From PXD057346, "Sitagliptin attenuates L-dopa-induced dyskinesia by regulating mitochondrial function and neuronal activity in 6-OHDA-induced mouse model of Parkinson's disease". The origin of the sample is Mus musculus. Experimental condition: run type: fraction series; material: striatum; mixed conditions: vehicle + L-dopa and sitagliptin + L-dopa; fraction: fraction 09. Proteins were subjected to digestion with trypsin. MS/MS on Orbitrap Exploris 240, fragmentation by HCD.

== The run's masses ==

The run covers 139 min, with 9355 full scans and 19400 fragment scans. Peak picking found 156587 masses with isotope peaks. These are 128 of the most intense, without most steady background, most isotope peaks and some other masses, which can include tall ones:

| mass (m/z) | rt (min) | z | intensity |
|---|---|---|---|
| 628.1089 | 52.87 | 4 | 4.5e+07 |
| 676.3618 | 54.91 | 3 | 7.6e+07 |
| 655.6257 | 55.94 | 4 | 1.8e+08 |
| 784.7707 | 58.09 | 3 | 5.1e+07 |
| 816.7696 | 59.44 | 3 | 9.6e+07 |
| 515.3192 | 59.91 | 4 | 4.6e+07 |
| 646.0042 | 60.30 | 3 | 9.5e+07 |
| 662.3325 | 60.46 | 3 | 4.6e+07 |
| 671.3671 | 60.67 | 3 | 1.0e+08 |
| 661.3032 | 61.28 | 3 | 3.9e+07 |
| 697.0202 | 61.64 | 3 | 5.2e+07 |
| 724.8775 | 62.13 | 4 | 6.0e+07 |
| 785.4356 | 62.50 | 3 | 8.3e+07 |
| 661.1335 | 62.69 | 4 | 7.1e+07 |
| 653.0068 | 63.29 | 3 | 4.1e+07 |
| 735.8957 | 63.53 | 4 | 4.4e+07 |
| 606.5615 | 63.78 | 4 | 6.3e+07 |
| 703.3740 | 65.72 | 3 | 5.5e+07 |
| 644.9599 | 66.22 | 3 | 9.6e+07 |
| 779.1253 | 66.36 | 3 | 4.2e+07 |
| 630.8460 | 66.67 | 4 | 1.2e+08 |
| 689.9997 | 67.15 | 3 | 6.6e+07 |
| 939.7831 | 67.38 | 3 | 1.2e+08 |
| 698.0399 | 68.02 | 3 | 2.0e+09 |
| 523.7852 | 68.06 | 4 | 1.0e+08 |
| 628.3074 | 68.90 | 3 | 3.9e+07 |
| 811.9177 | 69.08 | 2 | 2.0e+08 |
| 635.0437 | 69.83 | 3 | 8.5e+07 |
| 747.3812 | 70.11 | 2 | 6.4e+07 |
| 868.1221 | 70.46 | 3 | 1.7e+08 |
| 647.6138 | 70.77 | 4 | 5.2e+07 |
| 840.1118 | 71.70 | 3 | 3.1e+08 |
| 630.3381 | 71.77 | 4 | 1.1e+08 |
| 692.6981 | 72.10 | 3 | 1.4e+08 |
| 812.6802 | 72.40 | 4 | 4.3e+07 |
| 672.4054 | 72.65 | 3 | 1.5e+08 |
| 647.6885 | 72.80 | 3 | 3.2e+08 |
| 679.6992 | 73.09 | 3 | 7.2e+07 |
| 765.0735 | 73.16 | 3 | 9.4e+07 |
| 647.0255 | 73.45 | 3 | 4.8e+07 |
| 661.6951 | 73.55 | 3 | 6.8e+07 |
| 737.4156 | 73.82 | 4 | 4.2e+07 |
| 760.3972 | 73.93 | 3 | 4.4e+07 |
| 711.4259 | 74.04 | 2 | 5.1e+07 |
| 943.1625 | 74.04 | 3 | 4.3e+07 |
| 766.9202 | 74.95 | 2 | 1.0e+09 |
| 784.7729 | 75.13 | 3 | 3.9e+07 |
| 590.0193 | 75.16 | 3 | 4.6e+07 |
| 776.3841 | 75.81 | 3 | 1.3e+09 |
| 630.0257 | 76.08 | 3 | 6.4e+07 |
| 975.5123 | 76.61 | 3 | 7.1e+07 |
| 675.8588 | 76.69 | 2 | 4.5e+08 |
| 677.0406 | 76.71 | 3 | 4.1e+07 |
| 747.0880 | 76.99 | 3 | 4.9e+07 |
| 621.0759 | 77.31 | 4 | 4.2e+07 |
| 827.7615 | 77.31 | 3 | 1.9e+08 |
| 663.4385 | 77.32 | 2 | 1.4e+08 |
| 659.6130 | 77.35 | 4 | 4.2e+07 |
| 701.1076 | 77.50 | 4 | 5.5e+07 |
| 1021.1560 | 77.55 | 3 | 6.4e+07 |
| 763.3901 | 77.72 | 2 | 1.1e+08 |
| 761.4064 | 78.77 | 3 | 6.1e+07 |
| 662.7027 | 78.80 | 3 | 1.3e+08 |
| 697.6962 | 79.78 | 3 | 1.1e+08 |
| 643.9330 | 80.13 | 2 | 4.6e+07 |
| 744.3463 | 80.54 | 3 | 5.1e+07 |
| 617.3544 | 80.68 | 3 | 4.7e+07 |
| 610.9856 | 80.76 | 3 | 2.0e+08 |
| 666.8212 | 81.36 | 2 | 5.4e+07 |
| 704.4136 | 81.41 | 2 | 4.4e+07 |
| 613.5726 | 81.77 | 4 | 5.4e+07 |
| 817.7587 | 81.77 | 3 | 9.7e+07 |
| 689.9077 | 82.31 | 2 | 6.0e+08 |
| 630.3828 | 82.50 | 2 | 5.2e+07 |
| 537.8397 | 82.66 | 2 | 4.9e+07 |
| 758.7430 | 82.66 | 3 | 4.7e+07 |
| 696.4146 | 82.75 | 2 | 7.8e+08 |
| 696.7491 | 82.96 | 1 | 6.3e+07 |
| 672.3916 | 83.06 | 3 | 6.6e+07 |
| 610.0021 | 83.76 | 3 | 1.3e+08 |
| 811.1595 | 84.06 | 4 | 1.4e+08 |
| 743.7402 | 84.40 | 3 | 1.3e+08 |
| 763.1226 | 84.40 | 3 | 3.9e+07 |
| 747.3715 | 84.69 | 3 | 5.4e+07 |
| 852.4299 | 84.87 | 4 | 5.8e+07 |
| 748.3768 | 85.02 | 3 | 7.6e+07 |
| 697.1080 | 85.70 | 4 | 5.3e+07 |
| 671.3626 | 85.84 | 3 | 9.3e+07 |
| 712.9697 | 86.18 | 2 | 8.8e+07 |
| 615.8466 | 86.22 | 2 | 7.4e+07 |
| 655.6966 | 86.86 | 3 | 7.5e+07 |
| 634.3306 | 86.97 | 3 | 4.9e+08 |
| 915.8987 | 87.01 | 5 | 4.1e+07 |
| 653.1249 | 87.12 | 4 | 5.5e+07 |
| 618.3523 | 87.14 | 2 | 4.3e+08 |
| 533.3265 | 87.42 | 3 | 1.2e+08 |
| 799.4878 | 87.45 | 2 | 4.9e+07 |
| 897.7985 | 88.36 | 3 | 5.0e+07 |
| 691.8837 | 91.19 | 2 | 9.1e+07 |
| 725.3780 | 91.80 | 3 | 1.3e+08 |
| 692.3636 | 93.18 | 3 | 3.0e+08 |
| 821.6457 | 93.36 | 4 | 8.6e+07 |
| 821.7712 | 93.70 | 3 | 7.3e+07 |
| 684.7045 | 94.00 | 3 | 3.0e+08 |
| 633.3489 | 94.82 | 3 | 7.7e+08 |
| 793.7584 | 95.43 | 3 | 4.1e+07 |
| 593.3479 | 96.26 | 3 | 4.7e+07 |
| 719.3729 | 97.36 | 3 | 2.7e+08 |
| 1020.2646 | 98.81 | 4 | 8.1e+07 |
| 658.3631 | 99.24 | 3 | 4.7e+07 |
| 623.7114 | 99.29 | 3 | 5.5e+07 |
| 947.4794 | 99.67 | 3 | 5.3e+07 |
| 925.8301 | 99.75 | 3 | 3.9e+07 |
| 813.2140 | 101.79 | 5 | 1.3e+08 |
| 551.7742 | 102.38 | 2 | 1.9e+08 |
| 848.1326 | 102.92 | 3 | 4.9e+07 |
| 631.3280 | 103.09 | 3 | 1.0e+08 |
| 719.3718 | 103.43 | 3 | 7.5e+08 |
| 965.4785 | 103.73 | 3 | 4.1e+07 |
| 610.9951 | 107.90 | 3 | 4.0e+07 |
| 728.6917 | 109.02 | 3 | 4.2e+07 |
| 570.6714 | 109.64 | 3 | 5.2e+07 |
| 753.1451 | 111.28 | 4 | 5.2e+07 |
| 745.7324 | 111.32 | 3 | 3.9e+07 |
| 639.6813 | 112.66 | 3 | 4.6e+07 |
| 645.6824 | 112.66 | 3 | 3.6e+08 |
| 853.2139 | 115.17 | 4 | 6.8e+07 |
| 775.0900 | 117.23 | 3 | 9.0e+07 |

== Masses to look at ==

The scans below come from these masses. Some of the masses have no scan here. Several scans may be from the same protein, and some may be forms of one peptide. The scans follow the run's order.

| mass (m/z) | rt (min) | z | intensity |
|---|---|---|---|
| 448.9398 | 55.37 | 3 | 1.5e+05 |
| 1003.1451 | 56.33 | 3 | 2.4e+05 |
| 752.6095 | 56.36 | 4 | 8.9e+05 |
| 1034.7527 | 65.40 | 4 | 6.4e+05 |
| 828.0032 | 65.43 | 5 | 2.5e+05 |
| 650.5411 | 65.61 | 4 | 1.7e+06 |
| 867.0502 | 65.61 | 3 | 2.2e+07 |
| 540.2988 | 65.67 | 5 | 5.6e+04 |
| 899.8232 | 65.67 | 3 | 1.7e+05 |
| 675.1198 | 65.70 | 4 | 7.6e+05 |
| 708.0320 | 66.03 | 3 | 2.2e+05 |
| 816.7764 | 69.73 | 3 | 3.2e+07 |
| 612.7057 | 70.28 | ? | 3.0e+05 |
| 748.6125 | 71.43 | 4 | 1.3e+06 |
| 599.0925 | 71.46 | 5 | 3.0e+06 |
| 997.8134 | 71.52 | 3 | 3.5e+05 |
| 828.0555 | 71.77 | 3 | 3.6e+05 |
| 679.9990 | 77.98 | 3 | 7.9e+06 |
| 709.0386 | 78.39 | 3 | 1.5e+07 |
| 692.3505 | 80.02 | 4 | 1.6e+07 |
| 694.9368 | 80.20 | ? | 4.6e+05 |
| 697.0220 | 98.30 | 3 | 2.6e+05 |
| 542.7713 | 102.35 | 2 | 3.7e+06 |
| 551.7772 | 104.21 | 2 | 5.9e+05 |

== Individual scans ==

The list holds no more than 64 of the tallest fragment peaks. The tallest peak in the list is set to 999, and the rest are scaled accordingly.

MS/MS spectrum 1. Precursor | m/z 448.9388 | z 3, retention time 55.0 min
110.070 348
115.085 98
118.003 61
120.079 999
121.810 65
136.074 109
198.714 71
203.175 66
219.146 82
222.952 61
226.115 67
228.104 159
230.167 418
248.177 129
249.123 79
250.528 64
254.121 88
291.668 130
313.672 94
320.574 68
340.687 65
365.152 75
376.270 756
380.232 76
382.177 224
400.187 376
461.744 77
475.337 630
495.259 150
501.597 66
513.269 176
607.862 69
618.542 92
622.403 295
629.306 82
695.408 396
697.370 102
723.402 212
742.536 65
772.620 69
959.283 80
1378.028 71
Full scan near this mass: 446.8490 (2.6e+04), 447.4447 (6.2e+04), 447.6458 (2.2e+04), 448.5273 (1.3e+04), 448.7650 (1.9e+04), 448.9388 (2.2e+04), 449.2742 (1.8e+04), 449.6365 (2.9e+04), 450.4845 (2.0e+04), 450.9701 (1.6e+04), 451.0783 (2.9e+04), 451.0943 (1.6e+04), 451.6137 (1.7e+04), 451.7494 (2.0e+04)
Best match: ENRLPLFVK[TMT6plex]
Match probability: 99%
From: Ankyrin-2 (Ank2, Q8C8R3)
Peak identities:
immonium F	120.08
tag ion	230.17
y1	376.27
b3-18	382.18
b3	400.19
y2	475.34
b4-18	495.26
b4	513.27
y3	622.40
a6	695.41
b6	723.40

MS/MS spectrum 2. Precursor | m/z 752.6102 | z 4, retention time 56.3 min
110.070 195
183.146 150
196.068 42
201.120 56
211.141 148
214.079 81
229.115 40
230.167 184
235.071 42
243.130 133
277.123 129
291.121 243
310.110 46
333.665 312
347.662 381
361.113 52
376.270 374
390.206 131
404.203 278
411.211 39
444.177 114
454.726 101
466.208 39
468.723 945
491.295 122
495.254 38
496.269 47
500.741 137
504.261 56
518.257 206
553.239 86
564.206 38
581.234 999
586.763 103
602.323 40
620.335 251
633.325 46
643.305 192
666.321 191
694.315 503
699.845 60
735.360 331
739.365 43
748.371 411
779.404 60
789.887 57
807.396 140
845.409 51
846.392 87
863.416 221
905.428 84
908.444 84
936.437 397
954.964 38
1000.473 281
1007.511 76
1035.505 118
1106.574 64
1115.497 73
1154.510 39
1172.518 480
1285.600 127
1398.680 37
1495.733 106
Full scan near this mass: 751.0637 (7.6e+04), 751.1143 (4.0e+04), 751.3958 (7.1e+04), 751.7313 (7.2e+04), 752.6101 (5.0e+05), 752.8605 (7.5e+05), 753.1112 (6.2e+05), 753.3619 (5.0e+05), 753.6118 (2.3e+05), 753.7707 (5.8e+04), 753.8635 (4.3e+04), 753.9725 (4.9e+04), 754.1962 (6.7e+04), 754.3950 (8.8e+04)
Best match: DGRDHIIEVVGSSM[Oxidation]PLIGDHQDEDK[TMT6plex]
Match probability: 99%
From: Synapsin-1 (Syn1, O88935)
Peak identities:
immonium H	110.07
internal PL-28	183.15
internal EV-28	201.12
internal PL	211.14
b4-17^2	214.08
internal EV	229.12
tag ion	230.17
internal SM[Oxidation]	235.07
internal IE	243.13
b5^2	291.12
internal GDH	310.11
b6^2	347.66
y1	376.27
b7^2	404.20
b4	444.18
internal GRDH	466.21
b8^2	468.72
y2	491.30
internal PLIGD	496.27
y6^2	500.74
b9^2	518.26
a5	553.24
b5-17	564.21
b5	581.23
y8^2	586.76
y3-18	602.32
y3	620.34
internal PLIGDH	633.33
y9^2	643.31
a6	666.32
b6	694.32
y10^2	699.85
y4	735.36
y11-18^2	739.37
y11^2	748.37
a7	779.40
b7	807.40
y5-18	845.41
y5-17	846.39
y5	863.42
a8	908.44
b8	936.44
y6	1000.47
a9	1007.51
b9	1035.51
y7	1115.50
y8-18	1154.51
y8	1172.52
y9	1285.60
y10	1398.68
y11	1495.73

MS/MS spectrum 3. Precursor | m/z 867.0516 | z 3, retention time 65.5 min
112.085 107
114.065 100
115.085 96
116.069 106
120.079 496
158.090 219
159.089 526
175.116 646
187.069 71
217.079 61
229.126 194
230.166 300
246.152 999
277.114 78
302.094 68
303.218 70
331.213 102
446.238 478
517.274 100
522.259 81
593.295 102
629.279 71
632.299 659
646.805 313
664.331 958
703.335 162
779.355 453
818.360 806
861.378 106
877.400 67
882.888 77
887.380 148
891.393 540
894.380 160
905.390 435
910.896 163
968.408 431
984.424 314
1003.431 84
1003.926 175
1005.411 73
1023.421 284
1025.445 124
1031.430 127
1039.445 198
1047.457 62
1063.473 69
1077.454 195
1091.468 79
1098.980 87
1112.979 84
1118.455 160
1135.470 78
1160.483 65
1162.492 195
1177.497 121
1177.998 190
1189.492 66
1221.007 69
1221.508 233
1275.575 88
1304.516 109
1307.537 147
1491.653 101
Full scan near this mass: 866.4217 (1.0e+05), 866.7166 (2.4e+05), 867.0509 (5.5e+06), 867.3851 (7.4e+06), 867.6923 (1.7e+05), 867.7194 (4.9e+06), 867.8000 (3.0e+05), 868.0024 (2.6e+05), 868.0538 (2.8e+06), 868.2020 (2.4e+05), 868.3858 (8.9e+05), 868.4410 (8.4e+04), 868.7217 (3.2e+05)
Best match: [TMT6plex]-TDADADSWSEIREDDAAFEAR
Match probability: 99%
From: Ankyrin-2 (Ank2, Q8C8R3)
Peak identities:
immonium R-17	112.09
immonium F	120.08
y1-17	158.09
immonium W	159.09
y1	175.12
internal DA	187.07
internal SE	217.08
y2-17	229.13
tag ion	230.17
y2	246.15
internal FE	277.11
internal DAD	302.09
a1	303.22
b1	331.21
b2	446.24
b3	517.27
y4	522.26
y5	593.30
b4	632.30
y11^2	646.81
y6	664.33
b5	703.34
y7	779.36
b6	818.36
parent-17^3	861.38
a7	877.40
y15-17^2	882.89
b7-18	887.38
y15^2	891.39
y8	894.38
b7	905.39
b14^2	910.90
b15^2	968.41
y17^2	984.42
b16^2	1003.93
y9-18	1005.41
y9	1023.42
b17^2	1039.45
a8	1063.47
y19^2	1077.45
b8	1091.47
b18^2	1112.98
b9-18	1160.48
y10-17	1162.49
b19^2	1177.50
b19^2 isotope	1178.00
y11-17	1275.58
b10	1307.54
y13-17	1491.65

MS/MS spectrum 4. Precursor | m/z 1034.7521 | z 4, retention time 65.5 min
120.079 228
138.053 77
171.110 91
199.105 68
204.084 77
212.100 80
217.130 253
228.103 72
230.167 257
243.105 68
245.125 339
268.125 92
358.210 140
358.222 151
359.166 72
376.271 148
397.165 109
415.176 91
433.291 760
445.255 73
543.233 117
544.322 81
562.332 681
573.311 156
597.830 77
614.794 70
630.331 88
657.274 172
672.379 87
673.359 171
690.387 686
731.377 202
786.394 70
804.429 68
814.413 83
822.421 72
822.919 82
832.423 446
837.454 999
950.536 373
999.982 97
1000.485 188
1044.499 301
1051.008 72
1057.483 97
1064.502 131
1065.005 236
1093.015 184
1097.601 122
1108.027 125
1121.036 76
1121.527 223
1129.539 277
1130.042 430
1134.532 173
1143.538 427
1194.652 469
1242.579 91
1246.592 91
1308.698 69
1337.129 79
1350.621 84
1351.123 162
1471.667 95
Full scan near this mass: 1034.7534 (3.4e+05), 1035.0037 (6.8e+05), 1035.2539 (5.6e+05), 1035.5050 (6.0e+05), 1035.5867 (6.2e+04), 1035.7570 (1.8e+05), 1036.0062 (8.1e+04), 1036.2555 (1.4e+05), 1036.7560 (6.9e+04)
Best match: [TMT6plex]-QSQGTTPDTTPARTPTEEGTPTSEQNPFLFQEGK[TMT6plex]
Match probability: 99%
From: Ankyrin-2 (Ank2, Q8C8R3)
Peak identities:
immonium F	120.08
internal TP-28	171.11
internal TP	199.11
internal NP	212.10
internal PF-28	217.13
tag ion	230.17
internal QN	243.11
internal PF	245.13
internal PFL	358.21
b1	358.22
internal NPF	359.17
y1	376.27
internal TTPD	415.18
y2	433.29
b2	445.26
internal PTSEQ	543.23
y3-18	544.32
y3	562.33
b3	573.31
y8^2	597.83
b4	630.33
internal PTSEQN	657.27
y4-18	672.38
y4-17	673.36
y4	690.39
b5	731.38
a6	804.43
b6-18	814.41
b6	832.42
y5	837.45
y6	950.54
b17^2	999.98
b17^2 isotope	1000.49
b8	1044.50
b18^2	1064.50
b18^2 isotope	1065.01
b19^2	1093.02
y7	1097.60
b20-18^2	1134.53
b20^2	1143.54
y8	1194.65
b22^2	1242.58
b10	1246.59
y9	1308.70
b24^2	1350.62
b24^2 isotope	1351.12
b26^2	1471.67

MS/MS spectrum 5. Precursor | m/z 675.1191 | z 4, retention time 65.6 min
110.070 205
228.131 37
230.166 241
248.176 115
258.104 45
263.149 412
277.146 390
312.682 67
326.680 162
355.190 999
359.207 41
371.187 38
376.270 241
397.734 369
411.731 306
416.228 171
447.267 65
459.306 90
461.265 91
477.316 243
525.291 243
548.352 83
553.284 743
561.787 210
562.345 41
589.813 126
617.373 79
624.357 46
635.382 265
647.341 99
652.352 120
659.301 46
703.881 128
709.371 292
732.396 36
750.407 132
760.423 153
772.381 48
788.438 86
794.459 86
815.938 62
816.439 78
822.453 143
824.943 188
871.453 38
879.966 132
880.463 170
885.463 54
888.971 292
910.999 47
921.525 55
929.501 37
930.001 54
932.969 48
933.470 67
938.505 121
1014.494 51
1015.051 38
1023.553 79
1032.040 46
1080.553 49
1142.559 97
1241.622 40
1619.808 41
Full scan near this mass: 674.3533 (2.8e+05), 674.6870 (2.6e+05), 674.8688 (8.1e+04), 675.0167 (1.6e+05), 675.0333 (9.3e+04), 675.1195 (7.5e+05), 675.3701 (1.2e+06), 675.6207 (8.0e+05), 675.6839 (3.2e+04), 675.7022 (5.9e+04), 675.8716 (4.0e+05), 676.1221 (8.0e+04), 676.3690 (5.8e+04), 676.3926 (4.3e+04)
Best match: [TMT6plex]-EGHVGLVQELLGRGSSVDSATK[TMT6plex]
Match probability: 99%
From: Ankyrin-2 (Ank2, Q8C8R3)
Peak identities:
immonium H	110.07
internal VQ	228.13
tag ion	230.17
internal QE	258.10
b3^2	277.15
b4^2	326.68
b5^2	355.19
b1	359.21
internal QEL	371.19
y1	376.27
b6^2	411.73
b2	416.23
y2-18	459.31
b7^2	461.27
y2	477.32
b8^2	525.29
y3	548.35
b3	553.28
b9^2	589.81
y4-18	617.37
a4	624.36
y4	635.38
y11^2	647.34
b4	652.35
y12^2	703.88
b5	709.37
y5-18	732.40
y5	750.41
y13^2	760.42
a6	794.46
y14-18^2	815.94
y14-18^2 isotope	816.44
b6	822.45
y14^2	824.94
y15-18^2	879.97
y15-17^2	880.46
y15^2	888.97
b7	921.53
y16-18^2	929.50
y16-17^2	930.00
y16^2	938.51
y18-17^2	1015.05
b18^2	1032.04
y9	1080.55

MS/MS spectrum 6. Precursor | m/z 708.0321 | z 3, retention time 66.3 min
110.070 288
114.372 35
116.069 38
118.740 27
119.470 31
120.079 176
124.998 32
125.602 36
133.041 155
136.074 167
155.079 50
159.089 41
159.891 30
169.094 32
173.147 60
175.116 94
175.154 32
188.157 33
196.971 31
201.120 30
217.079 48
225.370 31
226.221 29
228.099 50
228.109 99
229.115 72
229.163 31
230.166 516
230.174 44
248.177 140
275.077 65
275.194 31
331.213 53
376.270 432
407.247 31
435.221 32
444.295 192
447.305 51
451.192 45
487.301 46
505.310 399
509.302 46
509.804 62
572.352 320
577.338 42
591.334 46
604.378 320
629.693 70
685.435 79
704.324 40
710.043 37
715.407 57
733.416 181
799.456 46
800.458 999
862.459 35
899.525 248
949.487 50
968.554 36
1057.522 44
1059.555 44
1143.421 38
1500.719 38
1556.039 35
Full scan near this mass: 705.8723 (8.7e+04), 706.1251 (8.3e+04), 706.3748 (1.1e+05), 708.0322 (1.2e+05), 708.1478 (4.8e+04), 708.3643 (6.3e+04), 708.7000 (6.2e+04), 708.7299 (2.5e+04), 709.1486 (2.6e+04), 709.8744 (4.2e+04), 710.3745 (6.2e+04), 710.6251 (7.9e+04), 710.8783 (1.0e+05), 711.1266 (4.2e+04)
Best match: [TMT6plex]-TIQLN[Deamidated]VC[Carbamidomethyl]NSEEVEK[TMT6plex]
Match probability: 99%
From: D-beta-hydroxybutyrate dehydrogenase, mitochondrial (Bdh1, Q80XN0)
Peak identities:
immonium C(cam)	133.04
internal LN[Deamidated]-28	201.12
internal SE	217.08
internal LN[Deamidated]	229.12
tag ion	230.17
internal C[Carbamidomethyl]N	275.08
b1	331.21
y1	376.27
b2	444.30
y2-18	487.30
y2	505.31
b3	572.35
y3	604.38
b4	685.44
y4-18	715.41
y4	733.42
b5	800.46
y5	862.46
b6	899.53
y6	949.49
b7	1059.56

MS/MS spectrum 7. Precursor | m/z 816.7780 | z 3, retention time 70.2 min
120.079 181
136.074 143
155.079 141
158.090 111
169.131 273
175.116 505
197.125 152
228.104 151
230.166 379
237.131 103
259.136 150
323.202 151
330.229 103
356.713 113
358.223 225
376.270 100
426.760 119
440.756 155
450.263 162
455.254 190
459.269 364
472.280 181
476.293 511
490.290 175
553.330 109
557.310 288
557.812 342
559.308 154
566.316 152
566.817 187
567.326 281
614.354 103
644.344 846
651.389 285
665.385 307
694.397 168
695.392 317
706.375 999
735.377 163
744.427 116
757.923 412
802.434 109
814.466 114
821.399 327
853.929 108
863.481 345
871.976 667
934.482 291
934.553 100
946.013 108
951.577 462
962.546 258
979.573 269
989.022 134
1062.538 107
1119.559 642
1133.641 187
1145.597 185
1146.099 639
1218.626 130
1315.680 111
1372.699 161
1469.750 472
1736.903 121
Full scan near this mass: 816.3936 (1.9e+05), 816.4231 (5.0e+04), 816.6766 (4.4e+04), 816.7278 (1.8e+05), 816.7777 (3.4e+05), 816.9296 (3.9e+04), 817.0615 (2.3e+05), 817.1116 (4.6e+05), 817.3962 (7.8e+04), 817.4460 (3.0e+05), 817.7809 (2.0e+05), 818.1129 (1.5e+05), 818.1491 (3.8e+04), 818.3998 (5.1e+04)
Best match: [TMT6plex]-QTPRPAVPGPVGQLDFSPVTR
Match probability: 99%
From: Ankyrin-2 (Ank2, Q8C8R3)
Peak identities:
immonium F	120.08
internal PG	155.08
y1-17	158.09
internal VP-28	169.13
y1	175.12
internal VP	197.13
tag ion	230.17
y2-17	259.14
a1	330.23
b4^2	356.71
b1	358.22
b6^2	440.76
y4-17	455.25
b2	459.27
y4	472.28
b7^2	490.29
y5	559.31
b9^2	567.33
b11^2	665.39
b4-17	695.39
y6	706.38
y14^2	735.38
b13^2	757.92
b14^2	814.47
y7	821.40
b6-17	863.48
b15^2	871.98
y8	934.48
a7	951.58
b7-17	962.55
b7	979.57
b17^2	989.02
y9	1062.54
y10	1119.56
b9	1133.64
y11	1218.63
y12	1315.68
y13	1372.70
y14	1469.75
y17	1736.90

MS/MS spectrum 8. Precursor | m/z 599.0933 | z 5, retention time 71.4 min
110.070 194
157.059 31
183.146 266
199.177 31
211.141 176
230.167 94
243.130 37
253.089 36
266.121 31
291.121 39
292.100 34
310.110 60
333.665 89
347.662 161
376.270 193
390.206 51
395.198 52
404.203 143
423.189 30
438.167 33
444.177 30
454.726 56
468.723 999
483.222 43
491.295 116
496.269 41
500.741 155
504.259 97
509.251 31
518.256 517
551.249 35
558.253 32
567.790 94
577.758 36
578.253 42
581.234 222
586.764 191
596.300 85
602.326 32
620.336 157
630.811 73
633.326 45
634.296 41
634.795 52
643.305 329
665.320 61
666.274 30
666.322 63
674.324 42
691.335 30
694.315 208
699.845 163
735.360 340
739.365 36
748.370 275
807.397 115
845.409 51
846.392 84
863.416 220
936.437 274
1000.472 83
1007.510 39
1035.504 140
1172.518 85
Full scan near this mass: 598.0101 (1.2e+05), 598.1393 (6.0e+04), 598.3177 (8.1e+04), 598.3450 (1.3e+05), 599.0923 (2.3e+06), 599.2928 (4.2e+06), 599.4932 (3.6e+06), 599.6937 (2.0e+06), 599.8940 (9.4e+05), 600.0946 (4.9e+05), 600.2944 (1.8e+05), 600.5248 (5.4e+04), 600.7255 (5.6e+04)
Compared with scan 2, this peptide measures about 15.98 Da lighter. Shared peaks include scan 2's y5, y6, y6^2, y8, y8^2, y9^2, y10^2 and y11^2.
Best match: DGRDHIIEVVGSSMPLIGDHQDEDK[TMT6plex]
Match probability: 99%
From: Synapsin-1 (Syn1, O88935)
Peak identities:
immonium H	110.07
internal PL-28	183.15
internal PL	211.14
tag ion	230.17
internal IE	243.13
internal DH	253.09
internal HQ	266.12
b5^2	291.12
internal GDH	310.11
b6^2	347.66
y1	376.27
b7-18^2	395.20
b7^2	404.20
internal IGDH	423.19
internal GDHQ	438.17
b4	444.18
b8^2	468.72
y2	491.30
internal PLIGD	496.27
y6^2	500.74
b9-18^2	509.25
b9^2	518.26
y7^2	558.25
b10^2	567.79
y8-18^2	577.76
y8-17^2	578.25
b5	581.23
y8^2	586.76
b11^2	596.30
y3-18	602.33
y3	620.34
b12-18^2	630.81
internal PLIGDH	633.33
y9-18^2	634.30
y9-17^2	634.80
y9^2	643.31
a6	666.32
b13-18^2	674.32
y10-17^2	691.34
b6	694.32
y10^2	699.85
y4	735.36
y11-18^2	739.37
y11^2	748.37
b7	807.40
y5-18	845.41
y5-17	846.39
y5	863.42
b8	936.44
y6	1000.47
a9	1007.51
b9	1035.50
y8	1172.52

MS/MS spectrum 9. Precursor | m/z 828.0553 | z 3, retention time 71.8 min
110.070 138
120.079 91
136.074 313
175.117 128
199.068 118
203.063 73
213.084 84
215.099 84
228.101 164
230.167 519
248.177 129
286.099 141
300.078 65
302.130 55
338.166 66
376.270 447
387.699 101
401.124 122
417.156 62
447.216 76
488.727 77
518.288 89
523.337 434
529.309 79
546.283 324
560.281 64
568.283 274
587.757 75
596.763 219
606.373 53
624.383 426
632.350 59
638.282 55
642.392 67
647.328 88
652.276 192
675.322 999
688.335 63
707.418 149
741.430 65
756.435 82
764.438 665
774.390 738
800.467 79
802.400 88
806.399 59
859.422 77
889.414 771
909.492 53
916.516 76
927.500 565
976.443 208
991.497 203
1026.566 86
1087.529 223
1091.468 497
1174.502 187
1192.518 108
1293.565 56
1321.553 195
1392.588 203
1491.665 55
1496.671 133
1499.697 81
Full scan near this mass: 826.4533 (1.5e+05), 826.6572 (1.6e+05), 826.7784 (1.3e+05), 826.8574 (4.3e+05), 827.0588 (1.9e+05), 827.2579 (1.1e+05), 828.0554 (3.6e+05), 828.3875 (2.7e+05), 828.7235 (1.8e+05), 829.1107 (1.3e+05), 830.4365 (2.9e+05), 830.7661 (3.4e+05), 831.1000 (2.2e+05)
Best match: [TMT6plex]-GC[Carbamidomethyl]VEVDSDTEAVYGM[Oxidation]TFK[TMT6plex]
Match probability: 99%
From: Sodium channel regulatory subunit beta-1 (Scn1b, P97952)
Peak identities:
immonium F	120.08
immonium Y	136.07
internal DS	203.06
internal VD	215.10
tag ion	230.17
internal VDS	302.13
y1	376.27
internal VDSD	417.16
b2	447.22
a3	518.29
y2	523.34
b3	546.28
y3-18	606.37
y3	624.38
a4	647.33
b4	675.32
y4-64	707.42
y5-64	764.44
b5	774.39
b6	889.41
y6-64	927.50
b7	976.44
y6	991.50
y7-64	1026.57
b8	1091.47
b9-18	1174.50
b9	1192.52
a10	1293.57
b10	1321.55
b11	1392.59
b12	1491.67

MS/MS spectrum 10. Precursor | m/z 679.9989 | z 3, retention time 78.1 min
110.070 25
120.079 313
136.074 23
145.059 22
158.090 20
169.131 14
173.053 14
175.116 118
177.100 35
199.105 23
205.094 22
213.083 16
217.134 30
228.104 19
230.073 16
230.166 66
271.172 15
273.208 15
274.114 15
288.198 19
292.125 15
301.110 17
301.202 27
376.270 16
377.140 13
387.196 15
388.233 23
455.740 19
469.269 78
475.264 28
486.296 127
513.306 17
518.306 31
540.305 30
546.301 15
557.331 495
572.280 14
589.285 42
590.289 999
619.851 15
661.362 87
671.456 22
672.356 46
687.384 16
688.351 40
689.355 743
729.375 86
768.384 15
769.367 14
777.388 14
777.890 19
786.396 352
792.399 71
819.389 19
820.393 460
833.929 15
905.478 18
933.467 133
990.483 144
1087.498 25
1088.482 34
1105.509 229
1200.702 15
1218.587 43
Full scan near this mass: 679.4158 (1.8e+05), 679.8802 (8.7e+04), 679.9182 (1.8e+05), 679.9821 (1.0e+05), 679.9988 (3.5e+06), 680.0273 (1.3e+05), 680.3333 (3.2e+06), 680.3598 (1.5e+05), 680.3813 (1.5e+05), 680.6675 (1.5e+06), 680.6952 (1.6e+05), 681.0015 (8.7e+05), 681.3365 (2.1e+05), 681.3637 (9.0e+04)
Best match: [TMT6plex]-ASSDVMLN[Deamidated]GFGGDAPTLR
Match probability: 99%
From: Ankyrin-2 (Ank2, Q8C8R3)
Peak identities:
immonium F	120.08
internal N[Deamidated]G-28	145.06
y1-17	158.09
internal N[Deamidated]G	173.05
y1	175.12
internal GF-28	177.10
internal PT	199.11
internal GF	205.09
internal GGD	230.07
tag ion	230.17
y2-17	271.17
a1	273.21
y2	288.20
internal GGDA	301.11
b1	301.20
internal N[Deamidated]GFG	377.14
b2	388.23
y4-17	469.27
b3	475.26
y4	486.30
y5-17	540.31
y5	557.33
b4-18	572.28
b4	590.29
a5	661.36
y6	672.36
b5	689.36
y7	729.38
y8-18	768.38
y8-17	769.37
y8	786.40
a6	792.40
b6	820.39
y9	933.47
y10	990.48
y11-18	1087.50
y11-17	1088.48
y11	1105.51
y12	1218.59

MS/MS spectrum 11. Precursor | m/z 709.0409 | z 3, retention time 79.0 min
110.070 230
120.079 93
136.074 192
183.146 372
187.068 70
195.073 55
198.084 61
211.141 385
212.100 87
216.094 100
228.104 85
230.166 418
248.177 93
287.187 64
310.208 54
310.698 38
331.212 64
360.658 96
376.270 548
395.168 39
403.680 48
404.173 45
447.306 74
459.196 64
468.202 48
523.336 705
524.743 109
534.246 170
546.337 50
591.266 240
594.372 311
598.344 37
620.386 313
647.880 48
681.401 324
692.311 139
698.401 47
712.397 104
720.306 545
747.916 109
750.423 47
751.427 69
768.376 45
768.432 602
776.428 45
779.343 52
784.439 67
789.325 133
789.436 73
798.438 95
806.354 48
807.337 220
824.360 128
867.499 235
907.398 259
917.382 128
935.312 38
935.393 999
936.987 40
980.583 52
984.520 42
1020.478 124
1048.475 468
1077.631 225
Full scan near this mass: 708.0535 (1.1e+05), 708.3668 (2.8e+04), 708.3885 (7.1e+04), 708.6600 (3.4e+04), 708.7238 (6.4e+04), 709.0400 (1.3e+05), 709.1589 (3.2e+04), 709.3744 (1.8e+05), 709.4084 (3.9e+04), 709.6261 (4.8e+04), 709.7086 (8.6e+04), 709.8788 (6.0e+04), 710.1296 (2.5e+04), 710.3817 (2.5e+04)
Best match: [TMT6plex]-GSC[Carbamidomethyl]GESQLPLVSSAFK[TMT6plex]
Match probability: 99%
From: Ankyrin-2 (Ank2, Q8C8R3)
Peak identities:
immonium F	120.08
internal LP-28	183.15
internal GE	187.07
internal SQ-18	198.08
internal LP	211.14
internal SQ	216.09
tag ion	230.17
b1	287.19
internal PLV	310.21
y1	376.27
y2	523.34
b3	534.25
b4	591.27
y3	594.37
y4	681.40
a5	692.31
b5	720.31
y5-18	750.42
y5	768.43
a6	779.34
b6-18	789.33
b6	807.34
y6	867.50
a7	907.40
b7-18	917.38
b7	935.39
y7	980.58
a8	1020.48
b8	1048.48
y8	1077.63

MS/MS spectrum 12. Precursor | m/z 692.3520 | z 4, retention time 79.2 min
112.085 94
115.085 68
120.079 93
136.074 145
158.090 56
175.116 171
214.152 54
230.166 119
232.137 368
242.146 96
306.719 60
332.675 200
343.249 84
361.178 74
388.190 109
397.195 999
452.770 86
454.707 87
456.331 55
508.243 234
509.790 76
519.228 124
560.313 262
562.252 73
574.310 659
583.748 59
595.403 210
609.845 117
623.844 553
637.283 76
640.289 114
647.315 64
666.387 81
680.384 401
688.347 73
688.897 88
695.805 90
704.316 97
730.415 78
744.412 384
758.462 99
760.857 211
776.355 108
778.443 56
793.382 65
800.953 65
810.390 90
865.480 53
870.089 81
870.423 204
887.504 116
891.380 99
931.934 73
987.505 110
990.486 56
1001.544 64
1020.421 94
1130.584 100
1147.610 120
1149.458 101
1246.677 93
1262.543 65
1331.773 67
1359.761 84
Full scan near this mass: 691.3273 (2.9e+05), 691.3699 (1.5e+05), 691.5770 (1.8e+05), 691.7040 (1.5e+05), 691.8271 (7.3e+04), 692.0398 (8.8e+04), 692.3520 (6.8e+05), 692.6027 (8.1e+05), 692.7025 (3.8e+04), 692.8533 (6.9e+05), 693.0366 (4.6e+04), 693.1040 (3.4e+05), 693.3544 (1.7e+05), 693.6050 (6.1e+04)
Best match: [TMT6plex]-ILRYENEVLQLEEDERFEGR
Match probability: 99%
From: Sodium channel regulatory subunit beta-1 (Scn1b, P97952)
Peak identities:
immonium R-17	112.09
immonium F	120.08
immonium Y	136.07
y1-17	158.09
y1	175.12
internal LQ-28	214.15
tag ion	230.17
y2	232.14
internal LQ	242.15
b3^2	306.72
y5^2	332.68
b1	343.25
y3	361.18
y6-18^2	388.19
y6^2	397.20
b5^2	452.77
y7^2	454.71
b2	456.33
y4	508.24
b6^2	509.79
y8^2	519.23
internal ERFE	562.25
b7^2	574.31
y9^2	583.75
b3-17	595.40
b8^2	623.84
y10^2	640.29
y5-17	647.32
b9^2	680.38
y11-17^2	695.81
y11^2	704.32
b10^2	744.41
b4-17	758.46
y12^2	760.86
y6-17	776.36
y6	793.38
b11^2	800.95
y13^2	810.39
b12^2	865.48
b5-17	887.50
y7-17	891.38
y15^2	931.93
b14^2	987.51
b6-17	1001.54
y8-17	1020.42
b7-17	1130.58
b7	1147.61
y9-17	1149.46
b8	1246.68
y10-17	1262.54
a9	1331.77
b9	1359.76

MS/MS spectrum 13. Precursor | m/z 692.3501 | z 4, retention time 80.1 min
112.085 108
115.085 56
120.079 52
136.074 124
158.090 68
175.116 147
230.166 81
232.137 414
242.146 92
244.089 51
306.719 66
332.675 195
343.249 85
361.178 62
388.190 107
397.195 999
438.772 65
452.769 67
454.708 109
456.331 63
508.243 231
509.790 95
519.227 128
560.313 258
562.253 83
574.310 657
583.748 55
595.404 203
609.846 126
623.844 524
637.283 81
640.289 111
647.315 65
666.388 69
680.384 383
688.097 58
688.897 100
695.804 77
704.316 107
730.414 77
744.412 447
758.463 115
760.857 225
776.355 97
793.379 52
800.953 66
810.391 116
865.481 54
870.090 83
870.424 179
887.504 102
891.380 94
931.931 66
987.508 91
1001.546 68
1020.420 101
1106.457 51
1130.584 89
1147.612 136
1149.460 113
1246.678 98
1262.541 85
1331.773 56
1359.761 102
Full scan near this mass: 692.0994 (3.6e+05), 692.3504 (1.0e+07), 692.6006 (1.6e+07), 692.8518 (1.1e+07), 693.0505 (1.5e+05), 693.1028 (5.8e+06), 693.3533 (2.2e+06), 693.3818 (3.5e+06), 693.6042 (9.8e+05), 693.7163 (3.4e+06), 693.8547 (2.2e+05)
Same precursor as scan 12. Shared peaks include that scan's y7^2, y8^2, y9^2, y10^2, y11^2, y12^2, y13^2 and y15^2.
Best match: [TMT6plex]-ILRYENEVLQLEEDERFEGR
Match probability: 99%
From: Sodium channel regulatory subunit beta-1 (Scn1b, P97952)
Peak identities:
immonium R-17	112.09
immonium F	120.08
immonium Y	136.07
y1-17	158.09
y1	175.12
tag ion	230.17
y2	232.14
internal LQ	242.15
internal EN	244.09
b3^2	306.72
y5^2	332.68
b1	343.25
y3	361.18
y6-18^2	388.19
y6^2	397.20
b5^2	452.77
y7^2	454.71
b2	456.33
y4	508.24
b6^2	509.79
y8^2	519.23
internal ERFE	562.25
b7^2	574.31
y9^2	583.75
b3-17	595.40
b8^2	623.84
y10^2	640.29
y5-17	647.32
b9^2	680.38
parent-17^4	688.10
y11-17^2	695.80
y11^2	704.32
b10^2	744.41
b4-17	758.46
y12^2	760.86
y6-17	776.36
y6	793.38
b11^2	800.95
y13^2	810.39
b12^2	865.48
b5-17	887.50
y7-17	891.38
y15^2	931.93
b14^2	987.51
b6-17	1001.55
y8-17	1020.42
b7-17	1130.58
b7	1147.61
y9-17	1149.46
b8	1246.68
y10-17	1262.54
a9	1331.77
b9	1359.76

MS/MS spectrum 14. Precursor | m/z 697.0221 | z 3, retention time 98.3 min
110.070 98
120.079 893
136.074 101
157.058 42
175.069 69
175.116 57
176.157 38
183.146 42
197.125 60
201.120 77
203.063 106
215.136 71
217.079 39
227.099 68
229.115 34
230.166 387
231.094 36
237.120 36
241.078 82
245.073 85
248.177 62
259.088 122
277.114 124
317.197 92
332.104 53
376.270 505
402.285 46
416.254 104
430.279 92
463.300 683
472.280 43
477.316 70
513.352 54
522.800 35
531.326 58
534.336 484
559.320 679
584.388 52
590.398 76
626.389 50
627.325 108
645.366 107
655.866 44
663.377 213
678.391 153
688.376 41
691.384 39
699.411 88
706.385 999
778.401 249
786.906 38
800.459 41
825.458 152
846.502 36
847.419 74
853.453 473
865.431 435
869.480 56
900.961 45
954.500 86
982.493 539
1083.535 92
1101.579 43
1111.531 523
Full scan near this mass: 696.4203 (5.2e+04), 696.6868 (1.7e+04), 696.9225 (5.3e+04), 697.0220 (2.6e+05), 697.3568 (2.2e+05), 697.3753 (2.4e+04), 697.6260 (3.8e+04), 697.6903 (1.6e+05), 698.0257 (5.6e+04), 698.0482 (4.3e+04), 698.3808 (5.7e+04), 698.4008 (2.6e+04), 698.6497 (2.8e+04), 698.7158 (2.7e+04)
Best match: [TMT6plex]-SIEFFEEISDEASK[TMT6plex]
Match probability: 99%
From: Ankyrin-2 (Ank2, Q8C8R3)
Peak identities:
immonium F	120.08
internal SD-28	175.07
internal IS	201.12
internal SD	203.06
internal DE-28	217.08
tag ion	230.17
internal EE-28	231.09
internal EE-18	241.08
internal DE	245.07
internal EE	259.09
internal EF	277.11
b1	317.20
internal SDE	332.10
y1	376.27
a2	402.29
b2	430.28
y2	463.30
a3	531.33
y3	534.34
b3	559.32
y4-18	645.37
y4	663.38
a4	678.39
b4-18	688.38
b4	706.39
y5	778.40
a5	825.46
y6-18	847.42
b5	853.45
y6	865.43
a6	954.50
b6	982.49
a7	1083.54
b7	1111.53

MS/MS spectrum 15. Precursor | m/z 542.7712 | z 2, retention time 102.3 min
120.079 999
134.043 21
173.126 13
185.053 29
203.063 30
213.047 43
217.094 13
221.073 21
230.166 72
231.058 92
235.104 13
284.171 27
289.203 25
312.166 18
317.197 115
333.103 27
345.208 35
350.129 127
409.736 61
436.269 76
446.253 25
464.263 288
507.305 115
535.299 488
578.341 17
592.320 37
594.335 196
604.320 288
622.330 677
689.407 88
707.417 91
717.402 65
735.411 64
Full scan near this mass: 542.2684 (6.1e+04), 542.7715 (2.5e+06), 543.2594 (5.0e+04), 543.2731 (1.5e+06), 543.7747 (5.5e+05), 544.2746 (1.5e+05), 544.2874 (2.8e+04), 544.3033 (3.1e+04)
Best match: [TMT6plex]-SFASLFS[Dehydrated]D
Match probability: 80%
Could also be: [TMT6plex]-SFASLFSD[Dehydrated], 5%
The site of the modification is ambiguous.
From: Synapsin-1 (Syn1, O88935) (or a close relative)
Peak identities under the best match:
immonium F	120.08
y1	134.04
y2-18	185.05
y2	203.06
internal FS[Dehydrated]	217.09
tag ion	230.17
a1	289.20
b1	317.20
y3	350.13
a2	436.27
b2-18	446.25
b2	464.26
a3	507.31
b3	535.30
a4	594.34
b4-18	604.32
b4	622.33
a5	707.42
b5-18	717.40
b5	735.41

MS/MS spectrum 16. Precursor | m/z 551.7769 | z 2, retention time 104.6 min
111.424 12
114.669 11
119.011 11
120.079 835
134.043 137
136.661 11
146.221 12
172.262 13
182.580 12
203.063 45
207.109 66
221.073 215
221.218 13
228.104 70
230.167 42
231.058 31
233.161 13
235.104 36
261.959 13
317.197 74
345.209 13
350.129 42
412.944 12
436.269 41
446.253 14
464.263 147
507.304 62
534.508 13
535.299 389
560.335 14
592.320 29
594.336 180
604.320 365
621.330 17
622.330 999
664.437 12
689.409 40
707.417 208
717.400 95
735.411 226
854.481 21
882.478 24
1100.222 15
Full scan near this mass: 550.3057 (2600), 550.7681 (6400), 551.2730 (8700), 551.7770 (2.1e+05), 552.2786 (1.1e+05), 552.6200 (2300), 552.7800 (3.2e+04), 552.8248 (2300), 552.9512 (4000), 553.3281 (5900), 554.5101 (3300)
Best match: [TMT6plex]-SFASLFSD
Match probability: 99%
From: Synapsin-1 (Syn1, O88935) (or a close relative)
Peak identities:
immonium F	120.08
y1	134.04
y2-18	203.06
internal FS-28	207.11
y2	221.07
tag ion	230.17
internal FS	235.10
b1	317.20
y3-18	350.13
a2	436.27
b2-18	446.25
b2	464.26
a3	507.30
b3	535.30
a4	594.34
b4-18	604.32
b4	622.33
a5	707.42
b5-18	717.40
b5	735.41
a6	854.48
b6	882.48

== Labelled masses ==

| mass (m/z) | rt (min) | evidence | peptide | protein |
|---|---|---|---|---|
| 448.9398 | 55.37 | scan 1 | ENRLPLFVK[TMT6plex] | Ank2 |
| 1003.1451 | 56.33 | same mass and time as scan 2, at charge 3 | DGRDHIIEVVGSSM[Oxidation]PLIGDHQDEDK[TMT6plex] | Syn1 |
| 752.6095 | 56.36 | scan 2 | DGRDHIIEVVGSSM[Oxidation]PLIGDHQDEDK[TMT6plex] | Syn1 |
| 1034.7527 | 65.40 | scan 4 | [TMT6plex]-QSQGTTPDTTPARTPTEEGTPTSEQNPFLFQEGK[TMT6plex] | Ank2 |
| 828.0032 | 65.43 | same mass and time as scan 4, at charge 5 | [TMT6plex]-QSQGTTPDTTPARTPTEEGTPTSEQNPFLFQEGK[TMT6plex] | Ank2 |
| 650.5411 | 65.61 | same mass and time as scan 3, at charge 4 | [TMT6plex]-TDADADSWSEIREDDAAFEAR | Ank2 |
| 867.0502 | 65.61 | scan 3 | [TMT6plex]-TDADADSWSEIREDDAAFEAR | Ank2 |
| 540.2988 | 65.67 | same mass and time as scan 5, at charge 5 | [TMT6plex]-EGHVGLVQELLGRGSSVDSATK[TMT6plex] | Ank2 |
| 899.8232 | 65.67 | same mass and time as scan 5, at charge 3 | [TMT6plex]-EGHVGLVQELLGRGSSVDSATK[TMT6plex] | Ank2 |
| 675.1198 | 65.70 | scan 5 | [TMT6plex]-EGHVGLVQELLGRGSSVDSATK[TMT6plex] | Ank2 |
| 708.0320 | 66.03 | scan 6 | [TMT6plex]-TIQLN[Deamidated]VC[Carbamidomethyl]NSEEVEK[TMT6plex] | Bdh1 |
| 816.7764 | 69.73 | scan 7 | [TMT6plex]-QTPRPAVPGPVGQLDFSPVTR | Ank2 |
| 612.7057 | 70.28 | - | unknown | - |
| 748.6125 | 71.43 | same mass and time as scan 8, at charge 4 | DGRDHIIEVVGSSMPLIGDHQDEDK[TMT6plex] | Syn1 |
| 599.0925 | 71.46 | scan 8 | DGRDHIIEVVGSSMPLIGDHQDEDK[TMT6plex] | Syn1 |
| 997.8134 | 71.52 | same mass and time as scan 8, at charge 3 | DGRDHIIEVVGSSMPLIGDHQDEDK[TMT6plex] | Syn1 |
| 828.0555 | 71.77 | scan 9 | [TMT6plex]-GC[Carbamidomethyl]VEVDSDTEAVYGM[Oxidation]TFK[TMT6plex] | Scn1b |
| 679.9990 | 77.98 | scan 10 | [TMT6plex]-ASSDVMLN[Deamidated]GFGGDAPTLR | Ank2 |
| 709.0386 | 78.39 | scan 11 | [TMT6plex]-GSC[Carbamidomethyl]GESQLPLVSSAFK[TMT6plex] | Ank2 |
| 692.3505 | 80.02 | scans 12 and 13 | [TMT6plex]-ILRYENEVLQLEEDERFEGR | Scn1b |
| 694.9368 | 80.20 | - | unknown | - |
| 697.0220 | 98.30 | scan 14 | [TMT6plex]-SIEFFEEISDEASK[TMT6plex] | Ank2 |
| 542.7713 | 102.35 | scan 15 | [TMT6plex]-SFASLFS[Dehydrated]D (site uncertain) | Syn1 (or a close relative) |
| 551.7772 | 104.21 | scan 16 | [TMT6plex]-SFASLFSD | Syn1 (or a close relative) |

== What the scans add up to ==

- Scans 1, 3, 4, 5, 7, 10, 11 and 14: 8 peptides of Ankyrin-2 (Ank2, Q8C8R3). These scans cover residues 74-95, 1209-1226, 1375-1383, 2306-2321, 2995-3015, 3031-3064, 3196-3216 and 3427-3440 of its 3898 residues.
- Scans 2, 8, 15 and 16: 2 peptides of Synapsin-1 (Syn1, O88935). These scans cover residues 379-403 and 699-706 of its 706 residues. 1 of the peptides could also come from a close relative.
- Scans 9, 12 and 13: 2 peptides of Sodium channel regulatory subunit beta-1 (Scn1b, P97952). These scans cover residues 20-37 and 70-89 of its 218 residues.